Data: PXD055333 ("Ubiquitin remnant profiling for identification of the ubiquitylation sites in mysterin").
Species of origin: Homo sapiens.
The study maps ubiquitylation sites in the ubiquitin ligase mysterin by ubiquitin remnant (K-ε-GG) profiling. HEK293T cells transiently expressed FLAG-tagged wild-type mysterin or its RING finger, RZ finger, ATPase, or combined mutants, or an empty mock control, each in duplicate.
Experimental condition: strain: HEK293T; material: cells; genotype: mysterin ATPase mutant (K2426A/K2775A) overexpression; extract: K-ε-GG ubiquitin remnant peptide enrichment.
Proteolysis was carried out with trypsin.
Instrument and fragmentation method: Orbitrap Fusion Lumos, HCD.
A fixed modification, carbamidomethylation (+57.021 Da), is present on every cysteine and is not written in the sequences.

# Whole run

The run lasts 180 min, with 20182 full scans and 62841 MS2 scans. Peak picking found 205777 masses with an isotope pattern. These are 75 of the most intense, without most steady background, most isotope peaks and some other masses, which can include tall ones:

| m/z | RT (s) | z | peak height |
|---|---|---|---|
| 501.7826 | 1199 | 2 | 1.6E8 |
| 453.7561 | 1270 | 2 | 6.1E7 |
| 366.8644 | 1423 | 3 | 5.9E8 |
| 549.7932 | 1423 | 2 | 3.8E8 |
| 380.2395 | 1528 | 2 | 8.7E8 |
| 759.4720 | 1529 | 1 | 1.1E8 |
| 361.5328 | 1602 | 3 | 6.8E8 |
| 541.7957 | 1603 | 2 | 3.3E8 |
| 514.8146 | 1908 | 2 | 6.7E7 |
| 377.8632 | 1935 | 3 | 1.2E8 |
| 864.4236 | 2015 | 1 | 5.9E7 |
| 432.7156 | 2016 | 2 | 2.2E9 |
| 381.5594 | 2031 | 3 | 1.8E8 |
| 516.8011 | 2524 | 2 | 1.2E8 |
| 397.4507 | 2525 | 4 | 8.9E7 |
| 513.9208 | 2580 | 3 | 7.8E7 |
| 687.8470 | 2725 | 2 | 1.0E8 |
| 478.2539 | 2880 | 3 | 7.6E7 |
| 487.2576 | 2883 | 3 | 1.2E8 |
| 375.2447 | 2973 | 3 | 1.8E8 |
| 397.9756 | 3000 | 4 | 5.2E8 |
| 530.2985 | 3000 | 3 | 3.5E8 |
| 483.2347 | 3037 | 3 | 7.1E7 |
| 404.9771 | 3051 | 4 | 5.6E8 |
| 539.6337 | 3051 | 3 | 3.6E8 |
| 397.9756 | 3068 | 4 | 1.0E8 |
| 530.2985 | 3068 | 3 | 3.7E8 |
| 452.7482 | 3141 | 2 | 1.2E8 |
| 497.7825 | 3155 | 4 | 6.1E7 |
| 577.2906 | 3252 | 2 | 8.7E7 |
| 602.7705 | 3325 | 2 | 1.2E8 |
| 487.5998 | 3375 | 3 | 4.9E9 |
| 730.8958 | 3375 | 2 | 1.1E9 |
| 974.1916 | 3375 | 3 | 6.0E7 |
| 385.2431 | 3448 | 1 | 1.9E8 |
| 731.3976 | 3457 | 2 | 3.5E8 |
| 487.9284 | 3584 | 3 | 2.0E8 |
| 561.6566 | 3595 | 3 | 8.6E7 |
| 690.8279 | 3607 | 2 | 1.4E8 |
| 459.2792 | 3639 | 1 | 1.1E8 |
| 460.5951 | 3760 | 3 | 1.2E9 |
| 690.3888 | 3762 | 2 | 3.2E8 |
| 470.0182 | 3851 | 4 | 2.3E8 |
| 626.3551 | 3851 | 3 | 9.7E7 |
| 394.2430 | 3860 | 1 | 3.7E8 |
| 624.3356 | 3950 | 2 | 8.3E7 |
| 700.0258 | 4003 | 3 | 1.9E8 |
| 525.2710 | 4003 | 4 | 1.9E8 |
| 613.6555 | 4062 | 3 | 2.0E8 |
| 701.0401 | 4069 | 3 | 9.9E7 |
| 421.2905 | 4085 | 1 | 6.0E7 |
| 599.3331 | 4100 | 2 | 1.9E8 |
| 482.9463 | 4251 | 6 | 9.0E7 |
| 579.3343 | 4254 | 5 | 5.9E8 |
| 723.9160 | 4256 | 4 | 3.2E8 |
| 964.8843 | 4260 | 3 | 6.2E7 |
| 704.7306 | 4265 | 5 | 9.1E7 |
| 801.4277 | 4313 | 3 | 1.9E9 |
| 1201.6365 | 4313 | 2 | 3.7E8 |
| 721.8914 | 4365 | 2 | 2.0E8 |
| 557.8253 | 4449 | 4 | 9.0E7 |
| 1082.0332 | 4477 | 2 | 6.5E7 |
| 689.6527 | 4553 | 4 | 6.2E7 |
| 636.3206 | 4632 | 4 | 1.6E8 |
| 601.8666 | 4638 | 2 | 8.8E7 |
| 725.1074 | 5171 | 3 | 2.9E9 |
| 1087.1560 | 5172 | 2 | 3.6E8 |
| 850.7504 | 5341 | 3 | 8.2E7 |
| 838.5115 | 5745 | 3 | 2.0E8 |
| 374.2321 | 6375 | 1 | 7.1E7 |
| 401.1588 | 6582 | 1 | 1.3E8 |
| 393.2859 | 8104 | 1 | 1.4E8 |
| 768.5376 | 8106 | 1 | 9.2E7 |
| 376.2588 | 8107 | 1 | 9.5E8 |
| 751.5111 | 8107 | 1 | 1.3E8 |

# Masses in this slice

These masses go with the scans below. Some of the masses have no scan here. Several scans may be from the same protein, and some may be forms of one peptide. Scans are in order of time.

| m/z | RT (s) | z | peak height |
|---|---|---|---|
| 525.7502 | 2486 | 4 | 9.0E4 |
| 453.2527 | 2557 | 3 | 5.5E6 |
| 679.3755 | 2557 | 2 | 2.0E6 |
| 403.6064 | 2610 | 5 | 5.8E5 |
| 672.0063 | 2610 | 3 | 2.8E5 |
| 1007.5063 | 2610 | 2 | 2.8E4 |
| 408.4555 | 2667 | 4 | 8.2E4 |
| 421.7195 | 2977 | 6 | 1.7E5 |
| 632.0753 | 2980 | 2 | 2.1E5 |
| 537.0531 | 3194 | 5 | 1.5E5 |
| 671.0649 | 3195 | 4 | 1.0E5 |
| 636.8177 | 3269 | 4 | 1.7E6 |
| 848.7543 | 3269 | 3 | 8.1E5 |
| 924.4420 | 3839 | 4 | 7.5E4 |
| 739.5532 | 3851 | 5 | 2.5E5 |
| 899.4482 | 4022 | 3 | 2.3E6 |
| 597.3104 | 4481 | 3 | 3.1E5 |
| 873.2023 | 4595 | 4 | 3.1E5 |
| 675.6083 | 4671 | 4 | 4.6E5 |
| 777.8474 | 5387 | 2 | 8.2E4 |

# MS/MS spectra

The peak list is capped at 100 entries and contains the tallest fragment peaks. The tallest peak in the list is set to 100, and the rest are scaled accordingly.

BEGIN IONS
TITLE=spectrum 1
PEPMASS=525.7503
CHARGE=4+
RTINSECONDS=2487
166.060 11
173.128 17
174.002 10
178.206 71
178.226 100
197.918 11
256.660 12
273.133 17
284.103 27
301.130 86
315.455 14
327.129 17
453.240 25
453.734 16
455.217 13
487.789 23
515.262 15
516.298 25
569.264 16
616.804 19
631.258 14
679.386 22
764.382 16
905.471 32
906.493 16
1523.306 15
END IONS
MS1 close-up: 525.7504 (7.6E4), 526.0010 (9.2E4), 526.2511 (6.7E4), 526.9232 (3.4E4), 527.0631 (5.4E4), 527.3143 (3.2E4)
What each peak is: a2 (273.133) | b2 (301.130) | int. NPD (327.129) | y8++ (453.240) | int. PDK(+114.04)N (569.264) | y6 (679.386) | y8 (905.471)
Suggested sequence: YHPDK(+114.04)NPDNPEAADKFK
Probability correct: 0.60
From: DnaJ homolog subfamily C member 5 (DNAJC5, Q9H3Z4), if the peptide is right

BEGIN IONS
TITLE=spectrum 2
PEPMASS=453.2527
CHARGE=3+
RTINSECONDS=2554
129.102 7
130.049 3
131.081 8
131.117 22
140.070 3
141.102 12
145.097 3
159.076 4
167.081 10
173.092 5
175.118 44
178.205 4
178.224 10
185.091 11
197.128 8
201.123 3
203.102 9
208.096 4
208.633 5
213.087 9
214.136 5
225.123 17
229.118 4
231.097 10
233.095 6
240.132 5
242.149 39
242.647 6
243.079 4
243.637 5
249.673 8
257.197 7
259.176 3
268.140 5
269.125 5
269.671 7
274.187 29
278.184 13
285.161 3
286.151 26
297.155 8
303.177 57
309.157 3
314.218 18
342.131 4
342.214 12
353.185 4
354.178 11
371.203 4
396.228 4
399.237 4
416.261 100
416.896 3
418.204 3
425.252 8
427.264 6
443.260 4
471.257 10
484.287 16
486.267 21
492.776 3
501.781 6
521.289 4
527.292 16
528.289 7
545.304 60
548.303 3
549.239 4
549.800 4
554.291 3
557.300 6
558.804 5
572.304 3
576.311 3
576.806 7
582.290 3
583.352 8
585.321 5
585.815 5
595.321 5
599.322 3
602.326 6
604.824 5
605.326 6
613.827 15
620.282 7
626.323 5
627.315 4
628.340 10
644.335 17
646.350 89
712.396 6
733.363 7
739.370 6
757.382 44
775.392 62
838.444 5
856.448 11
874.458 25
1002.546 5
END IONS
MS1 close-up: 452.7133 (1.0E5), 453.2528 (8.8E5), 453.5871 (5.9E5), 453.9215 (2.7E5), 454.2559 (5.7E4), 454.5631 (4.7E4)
What each peak is: y1 (175.118) | int. VE-CO (201.123) | int. ET-CO (203.102) | y3++ (208.633) | int. ET-H2O (213.087) | b2-NH3 (225.123) | int. VE (229.118) | int. ET (231.097) | b2 (242.149) | b3++ (242.647) | y2-NH3 (286.151) | y2 (303.177) | int. K(+114.04)V-CO (314.218) | int. K(+114.04)V (342.214) | int. QK(+114.04) (371.203) | y3-NH3 (399.237) | y3 (416.261) | int. K(+114.04)VE (471.257) | b3 (484.287) | y4-H2O (527.292) | b8++ (528.289) | y4 (545.304) | y8-H2O++ (549.800) | y8++ (558.804) | int. K(+114.04)VET (572.304) | b4 (583.352) | y9-H2O++ (613.827) | y5-H2O (628.340) | y5 (646.350) | b5 (712.396) | y6-H2O (757.382) | y6 (775.392) | y7-H2O (856.448) | y7 (874.458)
Suggested sequence: LQK(+114.04)VETEIQR
Probability correct: 0.99
From: Angiomotin (AMOT, Q4VCS5)

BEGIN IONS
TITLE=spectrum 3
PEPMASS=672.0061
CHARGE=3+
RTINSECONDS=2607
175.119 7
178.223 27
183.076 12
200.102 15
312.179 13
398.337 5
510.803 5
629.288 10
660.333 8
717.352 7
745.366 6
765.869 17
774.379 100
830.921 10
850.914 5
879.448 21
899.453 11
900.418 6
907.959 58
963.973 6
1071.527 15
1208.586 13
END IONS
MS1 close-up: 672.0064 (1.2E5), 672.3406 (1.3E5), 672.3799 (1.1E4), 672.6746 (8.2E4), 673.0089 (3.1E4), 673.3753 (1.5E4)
What each peak is: y1 (175.119) | b2-NH3 (183.076) | b2 (200.102) | y2 (312.179) | y5 (629.288) | y12-NH3++ (765.869) | y12++ (774.379) | y13++ (830.921) | y14++ (879.448) | y15-NH3++ (899.453) | y15++ (907.959) | y8 (1071.527) | y9 (1208.586)
Suggested sequence: AQGPLPNQHSLK(+114.04)GMEHR
Probability correct: 0.99
From: Angiomotin (AMOT, Q4VCS5)

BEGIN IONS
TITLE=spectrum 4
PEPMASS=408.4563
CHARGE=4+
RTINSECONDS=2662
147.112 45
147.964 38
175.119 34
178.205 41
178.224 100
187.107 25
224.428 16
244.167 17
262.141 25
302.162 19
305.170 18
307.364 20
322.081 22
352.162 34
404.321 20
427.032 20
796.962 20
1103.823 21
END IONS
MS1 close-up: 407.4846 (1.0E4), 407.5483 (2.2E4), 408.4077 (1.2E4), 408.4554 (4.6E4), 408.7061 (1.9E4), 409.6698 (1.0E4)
What each peak is: no assignments
Suggested sequence: none found

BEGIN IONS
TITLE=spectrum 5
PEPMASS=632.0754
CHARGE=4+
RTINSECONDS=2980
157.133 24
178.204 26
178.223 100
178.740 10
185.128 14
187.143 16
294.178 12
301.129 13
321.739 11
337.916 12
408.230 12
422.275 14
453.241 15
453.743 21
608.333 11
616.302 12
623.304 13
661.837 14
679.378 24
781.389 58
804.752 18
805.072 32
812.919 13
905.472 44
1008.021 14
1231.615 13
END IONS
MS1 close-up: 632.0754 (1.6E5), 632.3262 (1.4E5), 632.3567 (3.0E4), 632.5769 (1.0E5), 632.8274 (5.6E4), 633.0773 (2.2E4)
What each peak is: a2 (157.133) | b2 (185.128) | y2 (294.178) | y3 (422.275) | y8++ (453.241) | y5 (608.333) | y11++ (616.302) | y6 (679.378) | y20+++ (804.752) | y8 (905.472) | y11 (1231.615)
Suggested sequence: LALKYHPDK(+114.04)NPDNPEAADKFK
Probability correct: 0.45
Runners-up: LALK(+114.04)YHPDKNPDNPEAADKFK - 0.45
From: DnaJ homolog subfamily C member 5 (DNAJC5, Q9H3Z4)

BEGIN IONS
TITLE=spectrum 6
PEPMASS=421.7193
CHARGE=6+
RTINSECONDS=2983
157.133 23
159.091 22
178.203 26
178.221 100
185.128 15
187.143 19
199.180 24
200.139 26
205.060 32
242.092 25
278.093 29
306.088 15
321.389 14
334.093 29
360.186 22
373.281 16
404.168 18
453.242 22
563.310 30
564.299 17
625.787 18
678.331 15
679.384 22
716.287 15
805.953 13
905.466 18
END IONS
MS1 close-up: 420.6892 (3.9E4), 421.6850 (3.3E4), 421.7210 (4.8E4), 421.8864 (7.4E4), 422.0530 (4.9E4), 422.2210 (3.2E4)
What each peak is: a2 (157.133) | b2 (185.128) | y8++ (453.242) | y6 (679.384) | y8 (905.466)
Suggested sequence: LALK(+114.04)YHPDKNPDNPEAADKFK
Probability correct: 0.35
Runners-up: LALKYHPDK(+114.04)NPDNPEAADKFK - 0.25
From: DnaJ homolog subfamily C member 5 (DNAJC5, Q9H3Z4), if the peptide is right

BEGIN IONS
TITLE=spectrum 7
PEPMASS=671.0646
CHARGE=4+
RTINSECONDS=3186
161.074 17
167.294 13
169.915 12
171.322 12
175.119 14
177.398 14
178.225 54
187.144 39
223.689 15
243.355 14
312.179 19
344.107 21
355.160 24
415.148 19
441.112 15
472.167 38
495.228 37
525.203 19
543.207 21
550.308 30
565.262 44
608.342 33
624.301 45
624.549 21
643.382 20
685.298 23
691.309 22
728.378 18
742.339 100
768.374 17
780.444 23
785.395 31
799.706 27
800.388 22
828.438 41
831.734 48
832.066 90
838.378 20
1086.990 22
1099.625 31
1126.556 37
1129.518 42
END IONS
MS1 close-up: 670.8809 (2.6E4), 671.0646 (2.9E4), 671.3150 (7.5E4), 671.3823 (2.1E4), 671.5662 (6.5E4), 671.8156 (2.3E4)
What each peak is: a2 (161.074) | y1 (175.119) | y2 (312.179) | int. PQE (355.160) | y12+++ (495.228) | y9++ (565.262) | int. PPQSVV (608.342) | y11-NH3++ (685.298) | y5 (691.309) | y12++ (742.339) | y20+++ (831.734) | y20+++ M+1 (832.066) | y6 (838.378) | y9 (1129.518)
Suggested sequence: GMPPQSVVCK(+114.04)PQEPGHFYSEHR
Probability correct: 0.90
From: Angiomotin (AMOT, Q4VCS5)

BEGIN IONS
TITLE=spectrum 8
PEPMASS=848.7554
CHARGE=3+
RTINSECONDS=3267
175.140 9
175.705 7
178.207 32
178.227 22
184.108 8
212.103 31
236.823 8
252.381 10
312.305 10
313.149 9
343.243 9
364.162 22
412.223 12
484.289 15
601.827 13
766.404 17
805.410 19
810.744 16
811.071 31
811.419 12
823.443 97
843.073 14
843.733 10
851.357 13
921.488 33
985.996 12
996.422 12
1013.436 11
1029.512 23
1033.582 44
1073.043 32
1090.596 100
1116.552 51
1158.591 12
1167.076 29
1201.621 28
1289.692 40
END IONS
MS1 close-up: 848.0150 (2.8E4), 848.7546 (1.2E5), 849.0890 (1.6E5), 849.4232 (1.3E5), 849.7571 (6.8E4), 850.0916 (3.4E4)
What each peak is: a2 (184.108) | b2 (212.103) | b3 (313.149) | y7++ (412.223) | y4 (484.289) | y7 (823.443) | parent-NH3+++ (843.073) | y15++ (921.488) | y16++ (985.996) | b9 (1013.436) | y17++ (1029.512) | y9 (1033.582) | y18++ (1073.043) | y10 (1090.596) | y19++ (1116.552) | y20++ (1167.076) | y11-NH3 (1201.621) | y12 (1289.692)
Suggested sequence: NPTSSSEFYK(+114.04)AQGPLPNQHSLK
Probability correct: 0.99
From: Angiomotin (AMOT, Q4VCS5)

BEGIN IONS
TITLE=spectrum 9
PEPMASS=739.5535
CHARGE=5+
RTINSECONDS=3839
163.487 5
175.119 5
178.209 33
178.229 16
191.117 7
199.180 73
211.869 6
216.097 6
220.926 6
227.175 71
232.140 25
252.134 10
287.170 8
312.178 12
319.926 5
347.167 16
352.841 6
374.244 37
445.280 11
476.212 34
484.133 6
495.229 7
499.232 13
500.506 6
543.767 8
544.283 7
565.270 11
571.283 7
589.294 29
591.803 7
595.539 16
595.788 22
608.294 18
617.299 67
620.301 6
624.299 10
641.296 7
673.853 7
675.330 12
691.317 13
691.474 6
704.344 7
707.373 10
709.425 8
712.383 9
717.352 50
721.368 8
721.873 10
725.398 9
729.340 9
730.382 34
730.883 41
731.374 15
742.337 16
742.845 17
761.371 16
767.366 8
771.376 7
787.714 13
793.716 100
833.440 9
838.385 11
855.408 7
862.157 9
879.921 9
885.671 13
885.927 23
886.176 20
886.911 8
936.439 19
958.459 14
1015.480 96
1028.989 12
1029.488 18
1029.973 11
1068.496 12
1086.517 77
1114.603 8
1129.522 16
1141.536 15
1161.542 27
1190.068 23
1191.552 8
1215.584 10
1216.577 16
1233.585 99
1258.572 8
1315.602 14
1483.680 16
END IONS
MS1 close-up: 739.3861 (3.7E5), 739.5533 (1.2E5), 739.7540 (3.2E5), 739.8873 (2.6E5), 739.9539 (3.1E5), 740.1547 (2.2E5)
Compared with scan 7, the neutral mass is about 1012.50 Da heavier. Shared peaks include scan 7's y1, y2, y5, y6, y9, y9++, y12++ and y12+++.
What each peak is: y1 (175.119) | b3 (252.134) | y2 (312.178) | y12+++ (495.229) | y9++ (565.270) | y15+++ (624.299) | b6 (641.296) | y5 (691.317) | y12++ (742.337) | y12++ M+1 (742.845) | y19+++ (761.371) | y20+++ (793.716) | y6 (838.385) | y17++ (1028.989) | y17++ M+1 (1029.488) | y9 (1129.522) | y19++ (1141.536) | y20++ (1190.068) | y10 (1258.572) | b11 (1315.602) | y12 (1483.680)
Suggested sequence: GPPPEYPFK(+114.04)GMPPQSVVCKPQEPGHFYSEHR
Probability correct: 0.90
From: Angiomotin (AMOT, Q4VCS5)

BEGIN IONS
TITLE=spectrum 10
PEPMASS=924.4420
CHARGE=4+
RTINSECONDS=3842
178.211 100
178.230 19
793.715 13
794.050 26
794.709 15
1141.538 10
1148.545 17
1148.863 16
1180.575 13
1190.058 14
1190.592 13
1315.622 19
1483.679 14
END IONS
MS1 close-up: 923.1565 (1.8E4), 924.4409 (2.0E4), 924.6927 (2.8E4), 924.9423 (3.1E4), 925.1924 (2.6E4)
What each peak is: y20+++ (793.715) | y20+++ M+1 (794.050) | y19++ (1141.538) | y29+++ (1180.575) | y20++ (1190.058) | b11 (1315.622) | y12 (1483.679)
Suggested sequence: GPPPEYPFK(+114.04)GMPPQSVVCKPQEPGHFYSEHR picked at isotope +1
Probability correct: 0.60
From: Angiomotin (AMOT, Q4VCS5), if the peptide is right

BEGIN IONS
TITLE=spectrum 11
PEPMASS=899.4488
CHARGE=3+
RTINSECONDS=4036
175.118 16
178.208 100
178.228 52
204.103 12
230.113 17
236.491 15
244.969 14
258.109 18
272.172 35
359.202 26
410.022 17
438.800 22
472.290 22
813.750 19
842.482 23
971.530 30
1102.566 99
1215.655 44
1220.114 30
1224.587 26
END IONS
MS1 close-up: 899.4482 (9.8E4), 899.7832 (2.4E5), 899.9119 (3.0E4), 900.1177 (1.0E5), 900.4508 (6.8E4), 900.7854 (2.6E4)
What each peak is: y1 (175.118) | a2 (230.113) | b2 (258.109) | y2 (272.172) | y3 (359.202) | y4 (472.290) | y20+++ (813.750) | y6 (842.482) | y7 (971.530) | y8 (1102.566) | y9 (1215.655) | y20++ (1220.114)
Suggested sequence: QEPQGQEIQSENLIMEK(+114.04)QLSPR
Probability correct: 0.90
From: Angiomotin (AMOT, Q4VCS5)

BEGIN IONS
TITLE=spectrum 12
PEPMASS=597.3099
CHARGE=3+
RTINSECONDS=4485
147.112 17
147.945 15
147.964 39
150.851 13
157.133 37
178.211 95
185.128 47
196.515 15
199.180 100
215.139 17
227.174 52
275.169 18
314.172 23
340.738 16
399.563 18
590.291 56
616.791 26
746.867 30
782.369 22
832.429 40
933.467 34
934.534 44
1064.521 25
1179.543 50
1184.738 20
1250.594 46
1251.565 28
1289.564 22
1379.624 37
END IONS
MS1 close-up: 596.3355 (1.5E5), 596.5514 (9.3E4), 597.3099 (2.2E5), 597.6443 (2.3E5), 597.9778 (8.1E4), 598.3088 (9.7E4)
What each peak is: y1 (147.112) | int. LA-CO (157.133) | int. LA (185.128) | a2 (199.180) | b2 (227.174) | y2 (275.169) | int. ALE (314.172) | y4 (590.291) | y9-H2O++ (616.791) | y11++ (746.867) | y12++ (782.369) | y5 (832.429) | y6 (933.467) | y7 (1064.521) | y8 (1179.543) | y9 (1250.594) | y10 (1379.624)
Suggested sequence: ILALEADMTK(+114.04)WEQK
Probability correct: 0.99
From: Angiomotin (AMOT, Q4VCS5) (or a close relative)

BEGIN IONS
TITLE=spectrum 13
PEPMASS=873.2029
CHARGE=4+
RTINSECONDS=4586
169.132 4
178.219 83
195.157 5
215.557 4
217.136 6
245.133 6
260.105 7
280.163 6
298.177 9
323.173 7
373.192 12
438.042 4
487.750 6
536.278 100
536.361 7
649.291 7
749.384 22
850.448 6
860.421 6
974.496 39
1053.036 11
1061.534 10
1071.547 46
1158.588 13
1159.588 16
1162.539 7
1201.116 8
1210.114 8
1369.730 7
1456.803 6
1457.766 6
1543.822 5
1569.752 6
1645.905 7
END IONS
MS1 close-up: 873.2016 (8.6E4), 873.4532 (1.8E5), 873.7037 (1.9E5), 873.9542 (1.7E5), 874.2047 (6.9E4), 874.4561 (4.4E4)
What each peak is: a2 (217.136) | b2 (245.133) | int. MQ (260.105) | int. PVT (298.177) | int. PPQ (323.173) | b3 (373.192) | y8++ (487.750) | y9++ (536.278) | int. PPQPND (649.291) | y6 (749.384) | y7-NH3 (860.421) | y8 (974.496) | b20-NH3++ (1053.036) | b20++ (1061.534) | y9 (1071.547) | y10 (1158.588) | y10 M+1 (1159.588) | b23-H2O++ (1201.116) | b23++ (1210.114)
Suggested sequence: LMQMSLATSGVK(+114.04)AHPPVTSAPLSPPQPNDLYK
Probability correct: 0.60
From: Angiomotin (AMOT, Q4VCS5), if the peptide is right

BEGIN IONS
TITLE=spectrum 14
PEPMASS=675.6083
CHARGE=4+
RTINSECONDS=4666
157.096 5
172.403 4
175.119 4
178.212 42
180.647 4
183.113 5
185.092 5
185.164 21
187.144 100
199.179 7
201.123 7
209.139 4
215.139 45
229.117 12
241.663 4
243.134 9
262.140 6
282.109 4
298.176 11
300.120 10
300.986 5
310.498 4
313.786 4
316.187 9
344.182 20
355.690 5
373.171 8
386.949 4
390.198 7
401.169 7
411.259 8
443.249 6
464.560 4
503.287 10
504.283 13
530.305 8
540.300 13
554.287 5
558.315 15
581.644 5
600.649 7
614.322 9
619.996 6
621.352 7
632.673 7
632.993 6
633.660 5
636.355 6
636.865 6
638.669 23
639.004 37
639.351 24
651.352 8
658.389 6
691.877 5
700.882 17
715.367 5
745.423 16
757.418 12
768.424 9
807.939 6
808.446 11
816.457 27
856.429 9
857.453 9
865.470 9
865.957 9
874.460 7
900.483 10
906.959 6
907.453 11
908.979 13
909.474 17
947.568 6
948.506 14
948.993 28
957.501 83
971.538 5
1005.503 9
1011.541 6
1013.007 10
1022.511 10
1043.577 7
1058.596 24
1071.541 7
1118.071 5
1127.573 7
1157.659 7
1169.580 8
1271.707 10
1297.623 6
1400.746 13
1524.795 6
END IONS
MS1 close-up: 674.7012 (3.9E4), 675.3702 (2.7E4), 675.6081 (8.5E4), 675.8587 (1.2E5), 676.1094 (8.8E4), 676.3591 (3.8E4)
What each peak is: no assignments
Suggested sequence: not identified

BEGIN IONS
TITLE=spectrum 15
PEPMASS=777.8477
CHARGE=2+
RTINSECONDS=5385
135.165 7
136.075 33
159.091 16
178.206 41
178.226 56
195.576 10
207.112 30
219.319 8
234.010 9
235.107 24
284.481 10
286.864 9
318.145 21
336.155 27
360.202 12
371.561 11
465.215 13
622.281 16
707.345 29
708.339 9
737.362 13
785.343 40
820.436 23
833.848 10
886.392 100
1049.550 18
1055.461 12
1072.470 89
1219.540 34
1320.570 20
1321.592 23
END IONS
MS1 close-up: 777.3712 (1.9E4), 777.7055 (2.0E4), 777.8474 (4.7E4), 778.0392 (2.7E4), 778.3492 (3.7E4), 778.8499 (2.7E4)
What each peak is: no assignments
Suggested sequence: not identified

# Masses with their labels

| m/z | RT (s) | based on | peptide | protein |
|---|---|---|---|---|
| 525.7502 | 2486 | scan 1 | YHPDK(+114.04)NPDNPEAADKFK (uncertain) | DNAJC5, if the peptide is right |
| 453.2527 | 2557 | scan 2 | LQK(+114.04)VETEIQR | AMOT |
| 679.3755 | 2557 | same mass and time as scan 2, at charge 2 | LQK(+114.04)VETEIQR | AMOT |
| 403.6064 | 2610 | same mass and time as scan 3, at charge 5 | AQGPLPNQHSLK(+114.04)GMEHR | AMOT |
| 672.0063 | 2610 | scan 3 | AQGPLPNQHSLK(+114.04)GMEHR | AMOT |
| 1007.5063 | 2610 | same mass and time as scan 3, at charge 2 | AQGPLPNQHSLK(+114.04)GMEHR | AMOT |
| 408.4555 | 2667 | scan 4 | not assigned | - |
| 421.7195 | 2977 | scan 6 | LALK(+114.04)YHPDKNPDNPEAADKFK (only a guess) | DNAJC5, if the peptide is right |
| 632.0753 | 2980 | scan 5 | LALKYHPDK(+114.04)NPDNPEAADKFK (site uncertain) | DNAJC5 |
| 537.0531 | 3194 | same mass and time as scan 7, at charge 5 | GMPPQSVVCK(+114.04)PQEPGHFYSEHR | AMOT |
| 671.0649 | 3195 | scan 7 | GMPPQSVVCK(+114.04)PQEPGHFYSEHR | AMOT |
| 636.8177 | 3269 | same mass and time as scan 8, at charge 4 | NPTSSSEFYK(+114.04)AQGPLPNQHSLK | AMOT |
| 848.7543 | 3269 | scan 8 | NPTSSSEFYK(+114.04)AQGPLPNQHSLK | AMOT |
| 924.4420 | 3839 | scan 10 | GPPPEYPFK(+114.04)GMPPQSVVCKPQEPGHFYSEHR picked at isotope +1 (uncertain) | AMOT, if the peptide is right |
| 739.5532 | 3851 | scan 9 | GPPPEYPFK(+114.04)GMPPQSVVCKPQEPGHFYSEHR | AMOT |
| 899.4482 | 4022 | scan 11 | QEPQGQEIQSENLIMEK(+114.04)QLSPR | AMOT |
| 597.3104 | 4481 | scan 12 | ILALEADMTK(+114.04)WEQK | AMOT (or a close relative) |
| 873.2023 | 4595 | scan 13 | LMQMSLATSGVK(+114.04)AHPPVTSAPLSPPQPNDLYK (uncertain) | AMOT, if the peptide is right |
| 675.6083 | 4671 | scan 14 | not assigned | - |
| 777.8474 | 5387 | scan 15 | not assigned | - |

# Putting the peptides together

- Scans 2, 3, 7, 8, 9, 11 and 12: 7 peptides of Angiomotin (AMOT, Q4VCS5). These scans cover residues 78-99, 210-267, 462-471 and 671-684 of its 1084 residues. 1 of the peptides could also come from a close relative. Scans 10 and 13 may belong here too.